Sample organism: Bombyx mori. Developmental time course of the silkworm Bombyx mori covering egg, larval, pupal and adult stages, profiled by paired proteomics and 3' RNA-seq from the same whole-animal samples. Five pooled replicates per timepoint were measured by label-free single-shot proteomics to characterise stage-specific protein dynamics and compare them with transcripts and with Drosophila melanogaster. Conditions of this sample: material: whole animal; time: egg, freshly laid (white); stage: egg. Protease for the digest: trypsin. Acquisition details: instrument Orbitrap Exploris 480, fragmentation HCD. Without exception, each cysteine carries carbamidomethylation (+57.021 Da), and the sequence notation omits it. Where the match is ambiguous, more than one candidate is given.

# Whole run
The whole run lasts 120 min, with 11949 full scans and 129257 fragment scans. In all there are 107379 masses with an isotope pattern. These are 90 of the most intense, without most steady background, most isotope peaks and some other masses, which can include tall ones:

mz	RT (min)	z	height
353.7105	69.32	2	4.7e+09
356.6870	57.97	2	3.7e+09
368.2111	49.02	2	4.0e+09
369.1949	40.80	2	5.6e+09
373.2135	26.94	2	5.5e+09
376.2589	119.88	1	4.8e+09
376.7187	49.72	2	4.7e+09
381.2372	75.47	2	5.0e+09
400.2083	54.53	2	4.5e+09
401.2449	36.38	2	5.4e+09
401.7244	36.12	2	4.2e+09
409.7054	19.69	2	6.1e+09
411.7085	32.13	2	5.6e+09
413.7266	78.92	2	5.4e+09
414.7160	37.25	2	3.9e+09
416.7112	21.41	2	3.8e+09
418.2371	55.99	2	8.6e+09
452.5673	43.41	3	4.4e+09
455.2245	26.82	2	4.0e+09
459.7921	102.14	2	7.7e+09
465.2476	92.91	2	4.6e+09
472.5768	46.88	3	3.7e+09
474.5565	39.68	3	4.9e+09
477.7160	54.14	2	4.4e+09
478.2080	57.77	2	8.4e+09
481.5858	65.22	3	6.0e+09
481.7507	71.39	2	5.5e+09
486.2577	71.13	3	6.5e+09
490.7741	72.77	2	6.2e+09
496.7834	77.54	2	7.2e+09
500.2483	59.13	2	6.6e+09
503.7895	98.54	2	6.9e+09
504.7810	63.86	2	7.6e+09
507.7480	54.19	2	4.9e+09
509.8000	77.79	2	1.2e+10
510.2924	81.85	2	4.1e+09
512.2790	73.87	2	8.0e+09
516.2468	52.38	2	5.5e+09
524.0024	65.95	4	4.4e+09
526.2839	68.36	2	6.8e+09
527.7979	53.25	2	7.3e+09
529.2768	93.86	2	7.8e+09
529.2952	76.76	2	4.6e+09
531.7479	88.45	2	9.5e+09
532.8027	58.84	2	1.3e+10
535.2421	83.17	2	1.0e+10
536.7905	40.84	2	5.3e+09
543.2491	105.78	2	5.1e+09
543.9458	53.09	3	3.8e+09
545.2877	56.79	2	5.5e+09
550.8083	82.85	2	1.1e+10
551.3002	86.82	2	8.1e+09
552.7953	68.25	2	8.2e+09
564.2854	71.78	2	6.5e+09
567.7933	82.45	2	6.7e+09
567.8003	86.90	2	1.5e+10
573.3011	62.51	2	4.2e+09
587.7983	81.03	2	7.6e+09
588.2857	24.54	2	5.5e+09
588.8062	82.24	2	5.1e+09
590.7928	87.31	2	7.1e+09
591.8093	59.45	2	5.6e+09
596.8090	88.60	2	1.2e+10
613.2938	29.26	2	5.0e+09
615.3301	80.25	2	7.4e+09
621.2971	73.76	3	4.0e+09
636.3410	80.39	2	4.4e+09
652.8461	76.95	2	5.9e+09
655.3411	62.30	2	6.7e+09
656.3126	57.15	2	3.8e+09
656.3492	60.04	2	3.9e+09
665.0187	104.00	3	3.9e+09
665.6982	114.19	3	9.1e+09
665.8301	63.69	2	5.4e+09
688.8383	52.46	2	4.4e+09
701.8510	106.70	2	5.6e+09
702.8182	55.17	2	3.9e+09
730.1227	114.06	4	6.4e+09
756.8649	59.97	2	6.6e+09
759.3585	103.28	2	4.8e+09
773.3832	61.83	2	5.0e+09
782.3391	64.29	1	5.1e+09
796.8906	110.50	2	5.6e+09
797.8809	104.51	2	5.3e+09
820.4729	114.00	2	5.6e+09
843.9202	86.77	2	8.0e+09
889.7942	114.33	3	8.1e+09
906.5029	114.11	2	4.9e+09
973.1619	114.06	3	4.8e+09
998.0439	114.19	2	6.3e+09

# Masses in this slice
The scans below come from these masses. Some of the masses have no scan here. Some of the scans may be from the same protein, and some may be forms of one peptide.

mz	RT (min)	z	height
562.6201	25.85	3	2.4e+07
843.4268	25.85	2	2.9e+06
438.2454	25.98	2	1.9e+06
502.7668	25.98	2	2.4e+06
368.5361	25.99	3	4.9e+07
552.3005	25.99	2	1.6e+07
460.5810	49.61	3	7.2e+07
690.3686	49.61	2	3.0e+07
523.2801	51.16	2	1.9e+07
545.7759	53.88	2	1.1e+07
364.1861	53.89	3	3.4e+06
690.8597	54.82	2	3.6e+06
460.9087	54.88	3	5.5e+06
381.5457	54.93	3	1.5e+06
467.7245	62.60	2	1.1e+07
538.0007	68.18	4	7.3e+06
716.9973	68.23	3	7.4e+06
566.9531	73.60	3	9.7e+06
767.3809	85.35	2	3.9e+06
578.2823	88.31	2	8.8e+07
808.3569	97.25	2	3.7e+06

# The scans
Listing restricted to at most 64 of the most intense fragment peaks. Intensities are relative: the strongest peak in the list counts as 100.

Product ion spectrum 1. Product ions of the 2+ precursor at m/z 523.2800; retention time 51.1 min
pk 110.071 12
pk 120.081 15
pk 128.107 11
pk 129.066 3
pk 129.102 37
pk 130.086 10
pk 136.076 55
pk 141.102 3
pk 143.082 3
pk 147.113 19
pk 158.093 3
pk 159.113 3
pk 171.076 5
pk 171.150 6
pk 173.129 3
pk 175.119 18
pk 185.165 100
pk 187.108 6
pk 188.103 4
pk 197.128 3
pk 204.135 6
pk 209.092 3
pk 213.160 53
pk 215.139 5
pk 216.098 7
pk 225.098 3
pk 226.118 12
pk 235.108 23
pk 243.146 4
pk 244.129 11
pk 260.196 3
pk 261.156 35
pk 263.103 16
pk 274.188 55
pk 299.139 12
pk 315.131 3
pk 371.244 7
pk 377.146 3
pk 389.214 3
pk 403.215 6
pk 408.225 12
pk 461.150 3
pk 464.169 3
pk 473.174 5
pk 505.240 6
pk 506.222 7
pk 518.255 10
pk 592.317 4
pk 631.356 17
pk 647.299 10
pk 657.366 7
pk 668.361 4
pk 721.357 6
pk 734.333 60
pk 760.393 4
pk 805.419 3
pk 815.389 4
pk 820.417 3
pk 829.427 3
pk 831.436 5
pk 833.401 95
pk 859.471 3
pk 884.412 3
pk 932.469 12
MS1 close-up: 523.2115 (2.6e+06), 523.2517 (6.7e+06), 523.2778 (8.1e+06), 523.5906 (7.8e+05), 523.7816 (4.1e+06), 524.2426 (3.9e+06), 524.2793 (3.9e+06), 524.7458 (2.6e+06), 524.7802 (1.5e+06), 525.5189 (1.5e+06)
Peak labels:
158.093: y1-NH3
159.113: int VS-CO
175.119: y1
185.165: a2
187.108: int VS
213.160: b2
274.188: y2
389.214: y3
461.150: int SEED
518.255: y4
647.299: y5
734.333: y6
815.389: y7-H2O
833.401: y7
932.469: y8
Assignment: LVVSEEDVR
How sure: 99%
Protein: Selenophosphate synthetase (sps1, Q3HR35)

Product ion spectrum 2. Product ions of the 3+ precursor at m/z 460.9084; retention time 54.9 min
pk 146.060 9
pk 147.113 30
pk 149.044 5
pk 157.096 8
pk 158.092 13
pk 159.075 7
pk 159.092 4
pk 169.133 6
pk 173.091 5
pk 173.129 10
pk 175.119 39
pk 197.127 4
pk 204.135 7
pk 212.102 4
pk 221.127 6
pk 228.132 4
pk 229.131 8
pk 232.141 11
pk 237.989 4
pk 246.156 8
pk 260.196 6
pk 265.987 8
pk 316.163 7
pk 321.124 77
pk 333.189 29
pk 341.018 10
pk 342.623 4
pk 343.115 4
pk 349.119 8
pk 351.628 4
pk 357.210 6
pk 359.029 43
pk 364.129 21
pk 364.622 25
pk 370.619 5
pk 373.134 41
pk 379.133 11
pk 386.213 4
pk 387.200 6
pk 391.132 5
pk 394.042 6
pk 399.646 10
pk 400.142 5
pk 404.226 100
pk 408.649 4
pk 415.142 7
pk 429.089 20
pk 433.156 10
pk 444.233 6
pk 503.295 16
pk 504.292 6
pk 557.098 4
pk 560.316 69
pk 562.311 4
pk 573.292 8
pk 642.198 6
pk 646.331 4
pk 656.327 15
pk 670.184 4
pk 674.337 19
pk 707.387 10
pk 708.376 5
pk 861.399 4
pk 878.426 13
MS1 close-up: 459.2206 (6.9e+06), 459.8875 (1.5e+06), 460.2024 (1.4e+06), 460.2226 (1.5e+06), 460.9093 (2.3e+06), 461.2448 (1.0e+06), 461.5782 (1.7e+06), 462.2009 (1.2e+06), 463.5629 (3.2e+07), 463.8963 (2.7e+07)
Peak labels:
157.096: int GV
158.092: y1-NH3
159.075: int AS
175.119: y1
229.131: y2-NH3
246.156: y2
316.163: y3-NH3
333.189: y3
357.210: b3
386.213: y4-H2O
387.200: y4-NH3
404.226: y4
433.156: int N[+0.9840]SET
503.295: y5
560.316: y6
573.292: b5
656.327: b6-H2O
674.337: b6
707.387: y7
861.399: b8-NH3
878.426: b8
Assignment: KLN[+0.9840]SETFGVASAR
How sure: 95%
Protein: Uncharacterized protein (A0A8R2GC85)

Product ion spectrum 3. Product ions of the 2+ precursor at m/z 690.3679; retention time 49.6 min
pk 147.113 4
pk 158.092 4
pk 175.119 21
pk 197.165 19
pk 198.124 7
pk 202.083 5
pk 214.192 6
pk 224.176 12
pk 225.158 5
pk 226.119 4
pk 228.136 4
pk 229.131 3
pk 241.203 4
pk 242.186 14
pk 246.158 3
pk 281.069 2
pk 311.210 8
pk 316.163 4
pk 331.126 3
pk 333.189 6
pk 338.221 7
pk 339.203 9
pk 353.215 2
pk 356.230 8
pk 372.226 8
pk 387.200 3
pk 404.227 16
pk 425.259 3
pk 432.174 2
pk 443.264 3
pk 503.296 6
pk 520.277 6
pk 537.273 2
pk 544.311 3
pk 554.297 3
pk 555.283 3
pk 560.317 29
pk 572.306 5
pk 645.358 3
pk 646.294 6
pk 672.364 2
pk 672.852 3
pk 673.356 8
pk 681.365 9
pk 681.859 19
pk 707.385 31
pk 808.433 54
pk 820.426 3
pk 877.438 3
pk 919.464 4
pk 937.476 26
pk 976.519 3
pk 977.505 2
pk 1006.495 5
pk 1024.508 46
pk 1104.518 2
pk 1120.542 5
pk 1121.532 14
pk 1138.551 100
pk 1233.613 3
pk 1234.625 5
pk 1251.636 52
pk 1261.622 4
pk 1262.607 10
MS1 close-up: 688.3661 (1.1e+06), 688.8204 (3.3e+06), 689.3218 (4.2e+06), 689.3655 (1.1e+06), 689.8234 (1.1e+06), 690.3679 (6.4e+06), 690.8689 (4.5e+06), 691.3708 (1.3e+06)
Compared with scan 2, the neutral mass is about 0.98 Da lighter. Shared peaks include that scan's y1, y2, y3, y4, y5, y6 and y7. Moved by the same mass: that scan's b3 to 356.230, b5 to 572.306, b6 to 673.356, b8 to 877.438.
Peak labels:
158.092: y1-NH3
175.119: y1
202.083: int NS
214.192: a2
224.176: b2-H2O
225.158: b2-NH3
228.136: int LN
229.131: y2-NH3
242.186: b2
246.158: y2
316.163: y3-NH3
331.126: int NSE
333.189: y3
338.221: b3-H2O
339.203: b3-NH3
356.230: b3
387.200: y4-NH3
404.227: y4
432.174: int NSET
443.264: b4
503.296: y5
544.311: a5
554.297: b5-H2O
555.283: b5-NH3
560.317: y6
572.306: b5
645.358: a6
673.356: b6
681.365: precursor-H2O++
681.859: precursor-NH3++
707.385: y7
808.433: y8
820.426: b7
877.438: b8
919.464: y9-H2O
937.476: y9
976.519: b9
1006.495: y10-H2O
1024.508: y10
1120.542: y11-H2O
1121.532: y11-NH3
1138.551: y11
1251.636: y12
Assignment: KLNSETFGVASAR
How sure: 99%
Protein: Uncharacterized protein (A0A8R2GC85)

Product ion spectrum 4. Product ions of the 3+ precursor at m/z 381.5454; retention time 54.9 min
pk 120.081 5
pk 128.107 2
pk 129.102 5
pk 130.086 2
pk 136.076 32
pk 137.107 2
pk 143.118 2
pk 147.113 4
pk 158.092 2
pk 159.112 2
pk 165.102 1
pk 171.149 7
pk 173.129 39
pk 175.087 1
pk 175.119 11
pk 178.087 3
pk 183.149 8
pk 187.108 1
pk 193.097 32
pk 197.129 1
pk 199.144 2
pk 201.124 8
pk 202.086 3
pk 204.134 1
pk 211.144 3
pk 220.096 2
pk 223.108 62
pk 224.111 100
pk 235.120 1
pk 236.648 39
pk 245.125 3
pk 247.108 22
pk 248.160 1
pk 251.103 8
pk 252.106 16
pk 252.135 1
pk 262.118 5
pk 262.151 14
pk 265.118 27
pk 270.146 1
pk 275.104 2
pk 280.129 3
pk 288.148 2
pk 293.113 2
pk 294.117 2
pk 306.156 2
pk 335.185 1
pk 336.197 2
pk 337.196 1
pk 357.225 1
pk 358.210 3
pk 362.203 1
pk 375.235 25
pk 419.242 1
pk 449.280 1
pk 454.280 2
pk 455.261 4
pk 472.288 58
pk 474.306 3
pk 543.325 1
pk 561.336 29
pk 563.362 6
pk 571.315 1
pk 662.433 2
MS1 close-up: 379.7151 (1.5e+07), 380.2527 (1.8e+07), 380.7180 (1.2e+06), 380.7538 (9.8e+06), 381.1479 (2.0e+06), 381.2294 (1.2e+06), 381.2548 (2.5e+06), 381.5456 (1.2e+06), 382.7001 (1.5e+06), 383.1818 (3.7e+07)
Peak labels: -
Assignment: no peptide assigned

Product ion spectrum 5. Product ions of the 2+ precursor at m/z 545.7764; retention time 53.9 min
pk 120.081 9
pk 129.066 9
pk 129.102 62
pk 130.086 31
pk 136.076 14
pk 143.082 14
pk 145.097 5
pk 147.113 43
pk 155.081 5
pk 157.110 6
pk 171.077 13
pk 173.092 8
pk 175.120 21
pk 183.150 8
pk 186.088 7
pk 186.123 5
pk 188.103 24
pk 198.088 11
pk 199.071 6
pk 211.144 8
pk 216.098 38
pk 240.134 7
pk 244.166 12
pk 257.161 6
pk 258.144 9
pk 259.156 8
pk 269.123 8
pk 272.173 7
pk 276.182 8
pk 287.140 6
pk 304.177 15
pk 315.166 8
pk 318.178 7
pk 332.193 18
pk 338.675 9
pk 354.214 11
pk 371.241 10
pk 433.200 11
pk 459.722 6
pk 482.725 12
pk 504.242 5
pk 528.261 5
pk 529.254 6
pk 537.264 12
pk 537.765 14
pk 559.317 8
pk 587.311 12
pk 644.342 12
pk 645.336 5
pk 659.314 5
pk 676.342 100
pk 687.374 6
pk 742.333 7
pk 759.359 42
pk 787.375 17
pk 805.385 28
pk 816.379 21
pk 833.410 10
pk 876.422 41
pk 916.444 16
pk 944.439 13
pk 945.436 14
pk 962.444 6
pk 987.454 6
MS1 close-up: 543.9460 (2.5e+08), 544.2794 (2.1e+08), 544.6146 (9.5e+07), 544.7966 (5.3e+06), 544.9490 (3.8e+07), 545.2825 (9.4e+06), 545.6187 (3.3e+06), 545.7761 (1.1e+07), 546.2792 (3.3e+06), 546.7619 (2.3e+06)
Peak labels:
120.081: immonium F
129.102: y1-H2O
130.086: y1-NH3
147.113: y1
257.161: y2-H2O
258.144: y2-NH3
276.182: a2
304.177: b2
315.166: y3-NH3
332.193: y3
504.242: y5
537.264: precursor-NH3++
537.765: precursor-NH3++ 13C
559.317: a4
587.311: b4
742.333: b6-NH3
759.359: b6
787.375: y7
816.379: b7
916.444: a8
944.439: b8
945.436: b8 13C
Assignment: RFPWGDGQK
How sure: 99%
Protein: Cytochrome c oxidase subunit (A9XIJ9)

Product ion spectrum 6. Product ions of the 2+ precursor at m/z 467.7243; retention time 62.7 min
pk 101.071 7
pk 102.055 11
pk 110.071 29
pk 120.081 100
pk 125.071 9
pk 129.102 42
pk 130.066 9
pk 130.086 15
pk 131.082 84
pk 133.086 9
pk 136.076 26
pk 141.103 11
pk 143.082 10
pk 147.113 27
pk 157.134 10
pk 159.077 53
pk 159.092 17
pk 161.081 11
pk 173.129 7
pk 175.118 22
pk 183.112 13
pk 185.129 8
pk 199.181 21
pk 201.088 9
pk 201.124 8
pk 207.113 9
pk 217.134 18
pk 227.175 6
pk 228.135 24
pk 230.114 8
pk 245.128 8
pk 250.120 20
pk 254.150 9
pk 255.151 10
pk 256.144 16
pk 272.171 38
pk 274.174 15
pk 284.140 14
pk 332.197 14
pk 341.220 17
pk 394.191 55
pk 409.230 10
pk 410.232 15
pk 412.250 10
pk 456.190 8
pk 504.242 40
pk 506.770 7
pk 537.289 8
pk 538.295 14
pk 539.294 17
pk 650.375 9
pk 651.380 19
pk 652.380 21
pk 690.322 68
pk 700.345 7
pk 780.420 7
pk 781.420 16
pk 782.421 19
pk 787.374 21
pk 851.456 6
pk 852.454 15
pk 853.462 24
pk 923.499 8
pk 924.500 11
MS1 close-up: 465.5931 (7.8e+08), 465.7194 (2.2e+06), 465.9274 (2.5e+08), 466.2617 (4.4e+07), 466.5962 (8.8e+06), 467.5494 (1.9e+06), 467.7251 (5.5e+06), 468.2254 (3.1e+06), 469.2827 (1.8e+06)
Against scan 5, this peptide measures about 156.10 Da lighter. Recurring here: that scan's y1, y5 and y7.
Peak labels:
101.071: immonium Q
120.081: immonium F
129.102: y1-H2O
130.086: y1-NH3
147.113: y1
159.092: immonium W
217.134: a2
245.128: b2
394.191: y7++
456.190: int PWGD
504.242: y5
690.322: y6
787.374: y7
Assignment: FPWGDGQK
How sure: 99%
Protein: Cytochrome c oxidase subunit (A9XIJ9)

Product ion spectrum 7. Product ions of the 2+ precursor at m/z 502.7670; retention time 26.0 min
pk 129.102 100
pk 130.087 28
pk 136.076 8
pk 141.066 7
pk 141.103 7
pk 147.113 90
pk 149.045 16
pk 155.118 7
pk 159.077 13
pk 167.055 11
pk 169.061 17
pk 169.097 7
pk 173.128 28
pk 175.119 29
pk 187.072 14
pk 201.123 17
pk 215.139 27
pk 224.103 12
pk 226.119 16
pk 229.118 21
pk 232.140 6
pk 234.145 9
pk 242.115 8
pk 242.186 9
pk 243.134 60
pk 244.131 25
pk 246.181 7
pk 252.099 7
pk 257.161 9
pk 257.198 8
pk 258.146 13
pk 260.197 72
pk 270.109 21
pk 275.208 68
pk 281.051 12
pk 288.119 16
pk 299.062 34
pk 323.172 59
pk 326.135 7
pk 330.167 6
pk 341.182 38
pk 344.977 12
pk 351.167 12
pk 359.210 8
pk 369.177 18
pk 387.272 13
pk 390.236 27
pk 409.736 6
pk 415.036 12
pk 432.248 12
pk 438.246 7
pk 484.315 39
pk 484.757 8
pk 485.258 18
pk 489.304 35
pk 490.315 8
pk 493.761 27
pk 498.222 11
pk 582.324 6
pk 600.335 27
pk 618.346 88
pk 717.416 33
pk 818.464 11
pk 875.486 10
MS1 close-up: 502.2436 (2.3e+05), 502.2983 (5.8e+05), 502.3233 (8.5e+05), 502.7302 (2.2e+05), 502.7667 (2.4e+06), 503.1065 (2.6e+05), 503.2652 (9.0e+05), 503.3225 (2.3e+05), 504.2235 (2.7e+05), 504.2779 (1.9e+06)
Peak labels:
129.102: y1-H2O
130.087: y1-NH3
147.113: y1
159.077: a2
169.061: b2-H2O
173.128: int TV-CO
187.072: b2
201.123: int TV
229.118: int VE
244.131: int DK
257.198: y2-H2O
258.146: int GTV
270.109: b3-H2O
275.208: y2
288.119: b3
330.167: int TVE
359.210: y6++
369.177: b4-H2O
390.236: y3
409.736: y7++
438.246: y8++
489.304: y4
493.761: precursor-H2O++
498.222: b5-H2O
600.335: y5-H2O
618.346: y5
717.416: y6
818.464: y7
875.486: y8
Assignment: EGTVEVDKK
How sure: 99%
Protein: Uncharacterized protein (A0A8R2GC85)

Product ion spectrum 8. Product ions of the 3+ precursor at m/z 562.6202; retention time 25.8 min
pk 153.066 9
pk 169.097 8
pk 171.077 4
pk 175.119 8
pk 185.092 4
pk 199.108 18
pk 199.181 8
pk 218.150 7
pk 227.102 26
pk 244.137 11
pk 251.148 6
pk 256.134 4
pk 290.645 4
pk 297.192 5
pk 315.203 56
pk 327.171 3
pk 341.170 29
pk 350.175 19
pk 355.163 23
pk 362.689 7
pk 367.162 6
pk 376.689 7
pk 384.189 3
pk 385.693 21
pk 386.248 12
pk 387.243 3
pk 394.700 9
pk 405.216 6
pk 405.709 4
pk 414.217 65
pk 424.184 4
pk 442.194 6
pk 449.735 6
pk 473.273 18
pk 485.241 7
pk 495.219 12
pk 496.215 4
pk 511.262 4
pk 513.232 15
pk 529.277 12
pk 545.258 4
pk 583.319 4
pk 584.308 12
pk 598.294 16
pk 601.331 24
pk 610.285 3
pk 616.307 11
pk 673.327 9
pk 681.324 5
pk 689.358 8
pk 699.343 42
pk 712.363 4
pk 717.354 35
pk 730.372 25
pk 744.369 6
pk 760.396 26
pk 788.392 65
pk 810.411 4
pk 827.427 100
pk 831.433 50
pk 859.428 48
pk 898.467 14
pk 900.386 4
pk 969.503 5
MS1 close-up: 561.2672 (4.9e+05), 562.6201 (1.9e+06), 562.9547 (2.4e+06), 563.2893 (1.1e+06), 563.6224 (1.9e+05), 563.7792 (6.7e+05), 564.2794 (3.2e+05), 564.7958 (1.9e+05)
Peak labels:
169.097: int AP
185.092: int PS
199.108: int PE-CO
218.150: y2
227.102: int PE
256.134: b5-H2O++
297.192: y3-H2O
315.203: y3
350.175: b7-H2O++
355.163: int PEQ
384.189: int QSAP
385.693: b8-H2O++
394.700: b8++
405.216: y8-H2O++
414.217: y8++
442.194: int PEQS
449.735: y9++
473.273: y5
511.262: b5-H2O
513.232: int PEQSA
529.277: b5
545.258: int PSTSTA
583.319: y6-H2O
584.308: y6-NH3
598.294: b6-H2O
601.331: y6
610.285: int PEQSAP
616.307: b6
689.358: a7
699.343: b7-H2O
712.363: y7-H2O
717.354: b7
730.372: y7
760.396: a8
788.392: b8
827.427: y8
831.433: a9
859.428: b9
898.467: y9
969.503: y10
Assignment: SRPSTSTAAPEQSAPAK
How sure: 99%
Protein: Uncharacterized protein (A0A8R2GC85)

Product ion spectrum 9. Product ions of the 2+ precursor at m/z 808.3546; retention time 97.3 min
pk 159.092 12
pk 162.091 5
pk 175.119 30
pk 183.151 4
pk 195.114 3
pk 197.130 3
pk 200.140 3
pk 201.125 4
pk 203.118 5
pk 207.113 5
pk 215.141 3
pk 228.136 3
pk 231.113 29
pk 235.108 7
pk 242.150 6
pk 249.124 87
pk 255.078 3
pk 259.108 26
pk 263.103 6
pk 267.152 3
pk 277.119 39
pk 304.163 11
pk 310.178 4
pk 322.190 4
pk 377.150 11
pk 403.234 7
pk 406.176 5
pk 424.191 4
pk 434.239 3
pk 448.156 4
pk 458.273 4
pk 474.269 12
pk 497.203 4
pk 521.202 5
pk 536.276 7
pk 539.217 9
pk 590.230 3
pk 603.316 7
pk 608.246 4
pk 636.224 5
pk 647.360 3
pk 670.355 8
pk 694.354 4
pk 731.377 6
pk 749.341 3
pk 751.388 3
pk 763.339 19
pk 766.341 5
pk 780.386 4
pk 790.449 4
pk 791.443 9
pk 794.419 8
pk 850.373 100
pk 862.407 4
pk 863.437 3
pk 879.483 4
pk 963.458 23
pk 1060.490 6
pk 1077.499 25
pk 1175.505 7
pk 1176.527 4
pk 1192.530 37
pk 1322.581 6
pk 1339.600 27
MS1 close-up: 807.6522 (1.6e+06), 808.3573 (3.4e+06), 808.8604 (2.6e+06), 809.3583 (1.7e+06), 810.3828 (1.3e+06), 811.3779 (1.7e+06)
Peak labels:
175.119: y1
200.140: int NI-CO
201.125: int IS
228.136: int NI
235.108: int FD-CO
249.124: a2
259.108: b2-H2O
263.103: int FD
277.119: b2
304.163: y2
377.150: int FDN
403.234: y3
406.176: b3-H2O
424.191: b3
474.269: y4
521.202: b4-H2O
539.217: b4
603.316: y5
636.224: b5-NH3
763.339: y6
766.341: b6
850.373: y7
963.458: y8
1060.490: y9-NH3
1077.499: y9
1175.505: y10-NH3
1192.530: y10
1322.581: y11-NH3
1339.600: y11
Assignment: [+42.0106]-SFFDNISCEAVER
How sure: 65%
Protein: Uncharacterized protein (A0A8R2GC85), if the peptide is right

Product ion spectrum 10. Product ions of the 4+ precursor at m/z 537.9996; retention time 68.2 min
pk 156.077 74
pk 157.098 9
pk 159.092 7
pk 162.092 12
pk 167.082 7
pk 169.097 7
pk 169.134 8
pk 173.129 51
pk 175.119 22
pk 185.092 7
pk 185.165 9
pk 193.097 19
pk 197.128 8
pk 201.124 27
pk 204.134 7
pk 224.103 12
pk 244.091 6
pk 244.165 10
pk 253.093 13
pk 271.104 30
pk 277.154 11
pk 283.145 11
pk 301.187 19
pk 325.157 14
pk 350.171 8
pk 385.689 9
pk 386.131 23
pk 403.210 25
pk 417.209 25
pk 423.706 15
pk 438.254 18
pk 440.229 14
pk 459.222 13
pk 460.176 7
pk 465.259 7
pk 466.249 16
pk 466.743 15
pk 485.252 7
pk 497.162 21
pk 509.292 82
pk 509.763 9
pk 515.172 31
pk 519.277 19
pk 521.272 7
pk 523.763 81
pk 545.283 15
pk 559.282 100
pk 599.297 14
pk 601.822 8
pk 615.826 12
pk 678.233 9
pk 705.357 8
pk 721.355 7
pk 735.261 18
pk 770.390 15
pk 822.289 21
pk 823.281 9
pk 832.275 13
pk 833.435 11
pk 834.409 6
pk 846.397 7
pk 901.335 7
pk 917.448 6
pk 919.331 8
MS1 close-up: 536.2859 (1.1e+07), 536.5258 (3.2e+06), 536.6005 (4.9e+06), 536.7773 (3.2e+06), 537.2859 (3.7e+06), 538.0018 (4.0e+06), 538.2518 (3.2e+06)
Peak labels:
156.077: y1
157.098: int PS-CO
167.082: int PS-H2O
173.129: a2
185.092: int PS
201.124: b2
253.093: y2-H2O
271.104: y2
386.131: y3
417.209: b7++
460.176: y8++
466.743: b8++
485.252: b4
497.162: y4-H2O
515.172: y4
523.763: b9++
559.282: b10++
599.297: b5
615.826: b11++
678.233: y5
735.261: y6
822.289: y7
901.335: y8-H2O
Assignment: SLFHNPHVNALPSGYEDDH
How sure: 99%
Protein: Cytochrome c oxidase subunit (A9XIJ9)

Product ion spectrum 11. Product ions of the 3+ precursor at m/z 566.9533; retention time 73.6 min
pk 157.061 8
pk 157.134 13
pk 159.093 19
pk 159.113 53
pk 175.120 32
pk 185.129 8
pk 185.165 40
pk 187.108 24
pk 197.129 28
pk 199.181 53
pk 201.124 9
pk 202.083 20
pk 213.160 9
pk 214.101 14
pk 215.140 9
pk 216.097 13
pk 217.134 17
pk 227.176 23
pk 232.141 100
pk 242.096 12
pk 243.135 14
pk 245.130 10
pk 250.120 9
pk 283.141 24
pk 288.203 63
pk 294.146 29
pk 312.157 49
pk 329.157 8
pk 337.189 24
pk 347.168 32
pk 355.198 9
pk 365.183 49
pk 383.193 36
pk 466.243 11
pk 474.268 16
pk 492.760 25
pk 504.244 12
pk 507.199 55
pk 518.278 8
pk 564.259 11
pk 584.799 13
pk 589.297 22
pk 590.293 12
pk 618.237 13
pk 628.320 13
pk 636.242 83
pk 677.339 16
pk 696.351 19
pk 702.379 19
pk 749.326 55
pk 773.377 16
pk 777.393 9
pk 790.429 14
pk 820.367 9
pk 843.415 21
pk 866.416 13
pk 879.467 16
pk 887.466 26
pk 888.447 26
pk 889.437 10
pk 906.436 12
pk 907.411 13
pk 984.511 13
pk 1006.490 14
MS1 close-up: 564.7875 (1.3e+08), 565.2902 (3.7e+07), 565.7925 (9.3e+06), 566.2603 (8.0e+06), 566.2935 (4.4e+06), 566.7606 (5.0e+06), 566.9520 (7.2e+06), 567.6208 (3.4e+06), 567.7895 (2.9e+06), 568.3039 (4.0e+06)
Peak labels:
159.093: immonium W
159.113: a2
175.120: y1
187.108: b2
232.141: y2
492.760: y9++
564.259: y5
584.799: y11++
628.320: b6
677.339: y6
790.429: y7
984.511: y9
Assignment: SVAWSPSGHLLATCGR
How sure: 99%
Protein: Probable cytosolic iron-sulfur protein assembly protein Ciao1 (767622, A0A8R2ASF1)

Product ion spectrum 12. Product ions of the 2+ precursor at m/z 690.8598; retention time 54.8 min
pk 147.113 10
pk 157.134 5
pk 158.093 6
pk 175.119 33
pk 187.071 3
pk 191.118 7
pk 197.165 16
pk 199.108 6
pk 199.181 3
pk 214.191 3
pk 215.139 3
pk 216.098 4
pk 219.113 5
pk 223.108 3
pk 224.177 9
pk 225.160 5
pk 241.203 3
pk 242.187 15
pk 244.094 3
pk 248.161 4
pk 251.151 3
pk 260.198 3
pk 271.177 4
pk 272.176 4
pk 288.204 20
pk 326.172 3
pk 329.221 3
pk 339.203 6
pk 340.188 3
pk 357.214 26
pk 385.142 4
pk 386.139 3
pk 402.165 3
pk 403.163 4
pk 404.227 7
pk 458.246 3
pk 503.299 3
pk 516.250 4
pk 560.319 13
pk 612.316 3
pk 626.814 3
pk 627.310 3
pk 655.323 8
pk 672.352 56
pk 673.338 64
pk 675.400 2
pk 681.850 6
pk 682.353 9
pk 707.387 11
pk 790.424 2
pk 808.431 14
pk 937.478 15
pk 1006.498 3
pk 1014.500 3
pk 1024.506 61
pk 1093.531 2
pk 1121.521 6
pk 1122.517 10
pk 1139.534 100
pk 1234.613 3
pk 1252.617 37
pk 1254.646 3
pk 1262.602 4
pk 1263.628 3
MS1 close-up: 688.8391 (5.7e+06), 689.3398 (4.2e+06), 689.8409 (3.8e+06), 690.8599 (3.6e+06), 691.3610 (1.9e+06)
Same neutral mass as scan 2, at another charge and at about the same time. Shared peaks include that scan's b3, y1, y4, y5, y6 and y7.
Peak labels:
158.093: y1-NH3
175.119: y1
214.191: a2
224.177: b2-H2O
225.160: b2-NH3
242.187: b2
329.221: a3
339.203: b3-H2O
340.188: b3-NH3
357.214: b3
404.227: y4
503.299: y5
560.319: y6
626.814: y12++
627.310: y12++ 13C
681.850: precursor-H2O++
682.353: precursor-NH3++
707.387: y7
790.424: y8-H2O
808.431: y8
937.478: y9
1006.498: y10-H2O
1024.506: y10
1121.521: y11-H2O
1122.517: y11-NH3
1139.534: y11
1234.613: y12-H2O
1252.617: y12
Assignment: KLN[+0.9840]SETFGVASAR
How sure: 99%
Protein: Uncharacterized protein (A0A8R2GC85)

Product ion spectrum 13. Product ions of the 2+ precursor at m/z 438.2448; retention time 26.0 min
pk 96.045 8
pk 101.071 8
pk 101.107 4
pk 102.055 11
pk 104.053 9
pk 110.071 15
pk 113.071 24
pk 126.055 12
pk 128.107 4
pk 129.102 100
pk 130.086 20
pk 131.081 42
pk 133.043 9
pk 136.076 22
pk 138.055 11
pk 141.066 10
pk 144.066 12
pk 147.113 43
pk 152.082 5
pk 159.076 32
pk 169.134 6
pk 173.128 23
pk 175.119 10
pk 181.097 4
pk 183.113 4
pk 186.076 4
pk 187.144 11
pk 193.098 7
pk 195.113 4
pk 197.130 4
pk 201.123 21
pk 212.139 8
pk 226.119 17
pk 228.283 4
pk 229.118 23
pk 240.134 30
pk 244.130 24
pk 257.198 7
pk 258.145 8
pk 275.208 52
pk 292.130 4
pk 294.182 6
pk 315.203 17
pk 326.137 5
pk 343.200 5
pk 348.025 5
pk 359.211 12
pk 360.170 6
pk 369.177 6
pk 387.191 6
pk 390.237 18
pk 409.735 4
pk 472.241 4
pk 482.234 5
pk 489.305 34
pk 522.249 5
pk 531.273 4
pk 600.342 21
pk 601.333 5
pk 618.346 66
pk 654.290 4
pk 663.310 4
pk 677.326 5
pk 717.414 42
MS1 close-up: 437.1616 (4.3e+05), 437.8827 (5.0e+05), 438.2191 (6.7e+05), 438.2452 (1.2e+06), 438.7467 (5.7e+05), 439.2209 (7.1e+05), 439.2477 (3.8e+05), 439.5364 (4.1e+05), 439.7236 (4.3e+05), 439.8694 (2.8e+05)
Compared with scan 7, this peptide measures about 129.04 Da lighter. The two peak together, so the shorter may have broken off the longer in the ion source. The peaks in common include that scan's y1, y2, y3, y4, y5, y6, y6++ and y7++. Moved by the same mass: scan 7's b3 to 159.076 (b2 here).
Peak labels:
101.107: immonium K
102.055: immonium E
129.102: y1-H2O
130.086: y1-NH3
131.081: a2
141.066: b2-H2O
147.113: y1
159.076: b2
173.128: int TV-CO
183.113: int TV-H2O
201.123: int TV
229.118: int VE
240.134: b3-H2O
244.130: int DK
257.198: y2-H2O
258.145: b3
275.208: y2
343.200: int VDK
359.211: y6++
369.177: b4-H2O
387.191: b4
390.237: y3
409.735: y7++
472.241: int EVDK
489.305: y4
600.342: y5-H2O
618.346: y5
717.414: y6
Assignment: GTVEVDKK
How sure: 99%
Protein: Uncharacterized protein (A0A8R2GC85)

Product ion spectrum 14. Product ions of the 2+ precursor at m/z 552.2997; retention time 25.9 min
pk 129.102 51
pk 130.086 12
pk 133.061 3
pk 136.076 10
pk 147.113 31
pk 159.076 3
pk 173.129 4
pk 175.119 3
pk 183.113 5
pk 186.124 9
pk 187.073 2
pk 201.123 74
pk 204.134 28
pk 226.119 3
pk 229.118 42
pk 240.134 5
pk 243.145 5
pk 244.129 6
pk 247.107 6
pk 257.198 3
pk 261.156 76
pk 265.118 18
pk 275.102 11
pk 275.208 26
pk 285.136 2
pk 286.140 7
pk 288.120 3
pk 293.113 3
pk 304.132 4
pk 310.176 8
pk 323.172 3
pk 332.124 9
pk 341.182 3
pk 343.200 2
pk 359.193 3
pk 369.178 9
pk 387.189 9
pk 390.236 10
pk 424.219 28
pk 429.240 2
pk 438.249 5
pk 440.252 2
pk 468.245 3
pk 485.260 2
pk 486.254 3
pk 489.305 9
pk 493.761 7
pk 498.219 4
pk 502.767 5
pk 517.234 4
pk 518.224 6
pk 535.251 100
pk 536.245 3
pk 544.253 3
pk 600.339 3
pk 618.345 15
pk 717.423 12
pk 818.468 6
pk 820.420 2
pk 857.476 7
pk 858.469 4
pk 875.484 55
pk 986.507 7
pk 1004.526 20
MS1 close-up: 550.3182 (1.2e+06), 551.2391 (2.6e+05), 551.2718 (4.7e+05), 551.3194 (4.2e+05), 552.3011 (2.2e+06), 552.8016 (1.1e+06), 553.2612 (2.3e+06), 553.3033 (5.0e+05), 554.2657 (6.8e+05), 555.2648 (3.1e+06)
Against scan 7, the neutral mass is about 99.07 Da heavier. The two peak together, so the shorter may have broken off the longer in the ion source. Recurring here: scan 7's y2, y3, y4, y5, y6, y7, y8 and y8++. Shifted by that mass: that scan's b2 to 286.140 (b3 here), b3 to 387.189 (b4 here).
Peak labels:
129.102: y1-H2O
130.086: y1-NH3
147.113: y1
159.076: int GT
187.073: int EG
201.123: a2
229.118: b2
244.129: int DK
257.198: y2-H2O
275.208: y2
286.140: b3
288.120: int EGT
343.200: int VDK
359.193: a4
369.178: b4-H2O
387.189: b4
390.236: y3
429.240: y8-H2O++
438.249: y8++
468.245: b5-H2O
486.254: b5
489.305: y4
493.761: y9-H2O++
502.767: y9++
600.339: y5-H2O
618.345: y5
717.423: y6
818.468: y7
857.476: y8-H2O
875.484: y8
986.507: y9-H2O
1004.526: y9
Assignment: VEGTVEVDKK
How sure: 99%
Protein: Uncharacterized protein (A0A8R2GC85)

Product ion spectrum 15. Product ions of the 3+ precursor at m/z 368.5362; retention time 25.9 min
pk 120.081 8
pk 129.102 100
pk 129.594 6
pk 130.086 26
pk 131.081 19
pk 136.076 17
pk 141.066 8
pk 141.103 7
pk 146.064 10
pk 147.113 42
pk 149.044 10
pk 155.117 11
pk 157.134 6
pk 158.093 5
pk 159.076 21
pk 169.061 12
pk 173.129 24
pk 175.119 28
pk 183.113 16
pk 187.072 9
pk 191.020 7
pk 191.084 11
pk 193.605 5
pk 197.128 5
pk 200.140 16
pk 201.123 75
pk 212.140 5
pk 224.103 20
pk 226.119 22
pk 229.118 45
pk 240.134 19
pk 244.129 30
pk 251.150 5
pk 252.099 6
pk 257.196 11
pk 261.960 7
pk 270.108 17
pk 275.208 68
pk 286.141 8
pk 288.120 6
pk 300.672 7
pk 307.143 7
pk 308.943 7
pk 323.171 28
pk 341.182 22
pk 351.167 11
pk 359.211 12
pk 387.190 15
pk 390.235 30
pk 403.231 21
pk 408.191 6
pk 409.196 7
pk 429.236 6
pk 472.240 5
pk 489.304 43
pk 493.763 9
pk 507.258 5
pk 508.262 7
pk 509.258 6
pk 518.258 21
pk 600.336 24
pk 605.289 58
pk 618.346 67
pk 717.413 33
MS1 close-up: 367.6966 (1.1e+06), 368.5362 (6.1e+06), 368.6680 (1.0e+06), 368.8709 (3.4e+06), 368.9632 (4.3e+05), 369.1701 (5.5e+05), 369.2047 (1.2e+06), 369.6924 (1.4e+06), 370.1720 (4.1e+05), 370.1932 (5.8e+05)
The same neutral mass as scan 14, at another charge and at about the same time. Recurring here: that scan's b3, b4, y1, y2, y3, y4, y5 and y6.
Peak labels:
129.102: y1-H2O
129.594: y2-NH3++
130.086: y1-NH3
131.081: int GT-CO
141.066: int GT-H2O
147.113: y1
159.076: int GT
169.061: int EG-H2O
187.072: int EG
201.123: a2
229.118: b2
244.129: int DK
257.196: y2-H2O
270.108: int EGT-H2O
275.208: y2
286.141: b3
288.120: int EGT
300.672: y5-H2O++
359.211: y6++
387.190: b4
390.235: y3
429.236: y8-H2O++
472.240: int EVDK
489.304: y4
493.763: y9-H2O++
600.336: y5-H2O
618.346: y5
717.413: y6
Assignment: VEGTVEVDKK
How sure: 99%
Protein: Uncharacterized protein (A0A8R2GC85)

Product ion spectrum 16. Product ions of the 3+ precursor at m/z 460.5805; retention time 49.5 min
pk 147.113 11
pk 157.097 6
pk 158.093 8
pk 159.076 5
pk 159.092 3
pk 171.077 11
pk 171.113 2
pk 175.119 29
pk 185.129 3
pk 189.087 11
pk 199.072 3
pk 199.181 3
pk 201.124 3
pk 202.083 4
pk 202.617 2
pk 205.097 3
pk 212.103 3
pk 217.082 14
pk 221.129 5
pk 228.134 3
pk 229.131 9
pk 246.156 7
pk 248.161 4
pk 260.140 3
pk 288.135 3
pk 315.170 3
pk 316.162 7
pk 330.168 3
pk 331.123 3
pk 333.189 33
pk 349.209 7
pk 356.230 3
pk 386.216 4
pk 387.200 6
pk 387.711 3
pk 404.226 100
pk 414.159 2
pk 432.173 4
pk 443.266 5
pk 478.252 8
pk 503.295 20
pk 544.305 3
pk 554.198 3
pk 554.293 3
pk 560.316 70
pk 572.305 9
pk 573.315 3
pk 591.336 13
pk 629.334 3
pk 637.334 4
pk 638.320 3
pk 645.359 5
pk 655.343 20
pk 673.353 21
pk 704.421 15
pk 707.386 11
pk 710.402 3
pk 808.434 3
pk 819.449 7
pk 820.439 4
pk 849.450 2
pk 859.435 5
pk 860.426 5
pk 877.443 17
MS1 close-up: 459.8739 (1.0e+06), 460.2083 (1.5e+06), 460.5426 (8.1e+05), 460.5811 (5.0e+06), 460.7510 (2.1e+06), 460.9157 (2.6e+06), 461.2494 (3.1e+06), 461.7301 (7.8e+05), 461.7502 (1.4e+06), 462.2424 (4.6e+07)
Same neutral mass as scan 3, at another charge and at about the same time. The peaks in common include that scan's y1, y2, y3, y4, y5, y6, y7 and y8.
Peak labels:
157.097: int GV
158.093: y1-NH3
159.076: int AS
171.113: int VA
175.119: y1
202.083: int NS
202.617: y4++
205.097: int FG
228.134: int LN
229.131: y2-NH3
246.156: y2
316.162: y3-NH3
331.123: int NSE
333.189: y3
356.230: b3
386.216: y4-H2O
387.200: y4-NH3
404.226: y4
432.173: int NSET
443.266: b4
503.295: y5
554.293: b5-H2O
560.316: y6
572.305: b5
645.359: a6
655.343: b6-H2O
673.353: b6
707.386: y7
808.434: y8
849.450: a8
859.435: b8-H2O
877.443: b8
Assignment: KLNSETFGVASAR
How sure: 99%
Protein: Uncharacterized protein (A0A8R2GC85)
Likely also present: TDLLETTK (2+, m/z 460.75): y1 147.113, b2 217.082, y2 248.161, b3 330.168, y3 349.209, y4 478.252, y5 591.336, y6 704.421, y7 819.449

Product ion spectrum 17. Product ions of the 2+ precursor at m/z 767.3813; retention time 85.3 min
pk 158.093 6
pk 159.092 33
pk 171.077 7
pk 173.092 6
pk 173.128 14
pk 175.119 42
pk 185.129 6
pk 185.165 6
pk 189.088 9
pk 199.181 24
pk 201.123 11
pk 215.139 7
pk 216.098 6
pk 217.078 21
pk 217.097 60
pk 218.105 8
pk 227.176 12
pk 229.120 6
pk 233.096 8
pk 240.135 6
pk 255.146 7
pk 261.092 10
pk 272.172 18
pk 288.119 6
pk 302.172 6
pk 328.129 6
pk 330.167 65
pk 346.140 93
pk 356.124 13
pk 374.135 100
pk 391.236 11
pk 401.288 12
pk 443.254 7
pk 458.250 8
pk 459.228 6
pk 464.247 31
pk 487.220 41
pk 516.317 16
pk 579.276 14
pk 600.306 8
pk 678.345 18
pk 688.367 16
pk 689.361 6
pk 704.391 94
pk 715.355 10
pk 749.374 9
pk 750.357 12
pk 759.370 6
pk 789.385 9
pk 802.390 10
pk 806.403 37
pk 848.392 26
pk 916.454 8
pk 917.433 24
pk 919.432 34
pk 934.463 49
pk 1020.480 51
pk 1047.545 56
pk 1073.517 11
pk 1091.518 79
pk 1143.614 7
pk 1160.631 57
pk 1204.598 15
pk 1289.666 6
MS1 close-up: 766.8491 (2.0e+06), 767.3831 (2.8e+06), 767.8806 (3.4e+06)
Peak labels:
158.093: y1-NH3
175.119: y1
189.088: a2
302.172: a3
330.167: b3
401.288: y3
443.254: b4
516.317: y4
688.367: y6
848.392: y7
919.432: y8
1020.480: y9
1073.517: y10-H2O
1091.518: y10
1204.598: y11
Assignment: TDLIATACGDDIIR
How sure: 99%
Protein: Probable cytosolic iron-sulfur protein assembly protein Ciao1 (767622, A0A8R2ASF1)

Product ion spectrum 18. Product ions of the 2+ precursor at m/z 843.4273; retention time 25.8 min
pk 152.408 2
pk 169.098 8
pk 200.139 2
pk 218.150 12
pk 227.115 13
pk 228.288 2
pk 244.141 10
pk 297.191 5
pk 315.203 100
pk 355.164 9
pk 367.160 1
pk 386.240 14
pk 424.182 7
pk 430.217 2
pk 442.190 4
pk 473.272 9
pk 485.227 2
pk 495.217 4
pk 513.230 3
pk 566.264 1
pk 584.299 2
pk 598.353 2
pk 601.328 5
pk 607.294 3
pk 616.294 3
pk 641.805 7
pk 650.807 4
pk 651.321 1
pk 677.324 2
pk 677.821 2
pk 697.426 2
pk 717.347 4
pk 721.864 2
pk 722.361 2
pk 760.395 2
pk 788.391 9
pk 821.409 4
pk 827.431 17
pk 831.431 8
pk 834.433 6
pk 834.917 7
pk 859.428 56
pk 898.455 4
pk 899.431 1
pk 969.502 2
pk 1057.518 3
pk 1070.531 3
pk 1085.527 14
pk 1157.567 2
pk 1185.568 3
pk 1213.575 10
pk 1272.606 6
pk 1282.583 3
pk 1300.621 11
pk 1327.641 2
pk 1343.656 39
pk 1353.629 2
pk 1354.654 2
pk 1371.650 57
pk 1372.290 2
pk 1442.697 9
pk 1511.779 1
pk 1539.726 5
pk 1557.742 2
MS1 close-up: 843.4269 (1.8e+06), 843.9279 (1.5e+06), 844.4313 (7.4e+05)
Same neutral mass as scan 8, at another charge and at about the same time. Shared peaks include that scan's b9, y2, y3, y5, y6, y8, y9 and y10.
Peak labels:
169.098: int AP
200.139: y2-H2O
218.150: y2
227.115: b2-NH3
244.141: b2
297.191: y3-H2O
315.203: y3
355.164: int PEQ
386.240: y4
430.217: b9++
442.190: int PEQS
473.272: y5
513.230: int PEQSA
584.299: y6-NH3
601.328: y6
607.294: b12++
616.294: b6
641.805: b13-H2O++
650.807: b13++
677.324: b14-H2O++
677.821: b14-NH3++
717.347: b7
721.864: y15++
722.361: y15++ 13C
760.395: a8
788.391: b8
827.431: y8
831.431: a9
834.433: precursor-H2O++
834.917: precursor-NH3++
859.428: b9
898.455: y9
969.502: y10
1070.531: y11
1085.527: b11
1157.567: y12
1213.575: b12
1282.583: b13-H2O
1300.621: b13
1327.641: y14-H2O
1343.656: a14
1353.629: b14-H2O
1371.650: b14
1442.697: y15
1539.726: b16
Assignment: SRPSTSTAAPEQSAPAK
How sure: 99%
Protein: Uncharacterized protein (A0A8R2GC85)

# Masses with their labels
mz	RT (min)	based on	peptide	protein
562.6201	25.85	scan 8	SRPSTSTAAPEQSAPAK	Uncharacterized protein (A0A8R2GC85)
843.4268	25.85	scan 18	SRPSTSTAAPEQSAPAK	Uncharacterized protein (A0A8R2GC85)
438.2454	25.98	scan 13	GTVEVDKK	Uncharacterized protein (A0A8R2GC85)
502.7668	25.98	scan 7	EGTVEVDKK	Uncharacterized protein (A0A8R2GC85)
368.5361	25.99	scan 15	VEGTVEVDKK	Uncharacterized protein (A0A8R2GC85)
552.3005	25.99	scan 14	VEGTVEVDKK	Uncharacterized protein (A0A8R2GC85)
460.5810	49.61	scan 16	KLNSETFGVASAR	Uncharacterized protein (A0A8R2GC85)
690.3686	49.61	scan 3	KLNSETFGVASAR	Uncharacterized protein (A0A8R2GC85)
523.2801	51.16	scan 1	LVVSEEDVR	sps1
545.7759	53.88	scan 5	RFPWGDGQK	Cytochrome c oxidase subunit (A9XIJ9)
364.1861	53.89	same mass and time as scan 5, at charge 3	RFPWGDGQK	Cytochrome c oxidase subunit (A9XIJ9)
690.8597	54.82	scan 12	KLN[+0.9840]SETFGVASAR	Uncharacterized protein (A0A8R2GC85)
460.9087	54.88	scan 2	KLN[+0.9840]SETFGVASAR	Uncharacterized protein (A0A8R2GC85)
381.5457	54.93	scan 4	not assigned	-
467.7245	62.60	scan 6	FPWGDGQK	Cytochrome c oxidase subunit (A9XIJ9)
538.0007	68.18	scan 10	SLFHNPHVNALPSGYEDDH	Cytochrome c oxidase subunit (A9XIJ9)
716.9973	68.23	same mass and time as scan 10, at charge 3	SLFHNPHVNALPSGYEDDH	Cytochrome c oxidase subunit (A9XIJ9)
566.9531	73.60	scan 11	SVAWSPSGHLLATCGR	Probable cytosolic iron-sulfur protein assembly protein Ciao1 (A0A8R2ASF1)
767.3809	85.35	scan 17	TDLIATACGDDIIR	Probable cytosolic iron-sulfur protein assembly protein Ciao1 (A0A8R2ASF1)
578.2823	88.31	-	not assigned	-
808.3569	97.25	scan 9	[+42.0106]-SFFDNISCEAVER (uncertain)	Uncharacterized protein (A0A8R2GC85), if the peptide is right

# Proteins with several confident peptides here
- Scans 2, 3, 7, 8, 12, 13, 14, 15, 16 and 18: 5 peptides of Uncharacterized protein (A0A8R2GC85). These scans cover residues 334-343, 406-418 and 463-479 of its 479 residues. Scan 9 may belong here too.
- Scans 5, 6 and 10: 3 peptides of Cytochrome c oxidase subunit (A9XIJ9). These scans cover residues 81-108 of its 108 residues.
- Scans 11 and 17: 2 peptides of Probable cytosolic iron-sulfur protein assembly protein Ciao1 (767622, A0A8R2ASF1). These scans cover residues 108-123 and 264-277 of its 336 residues.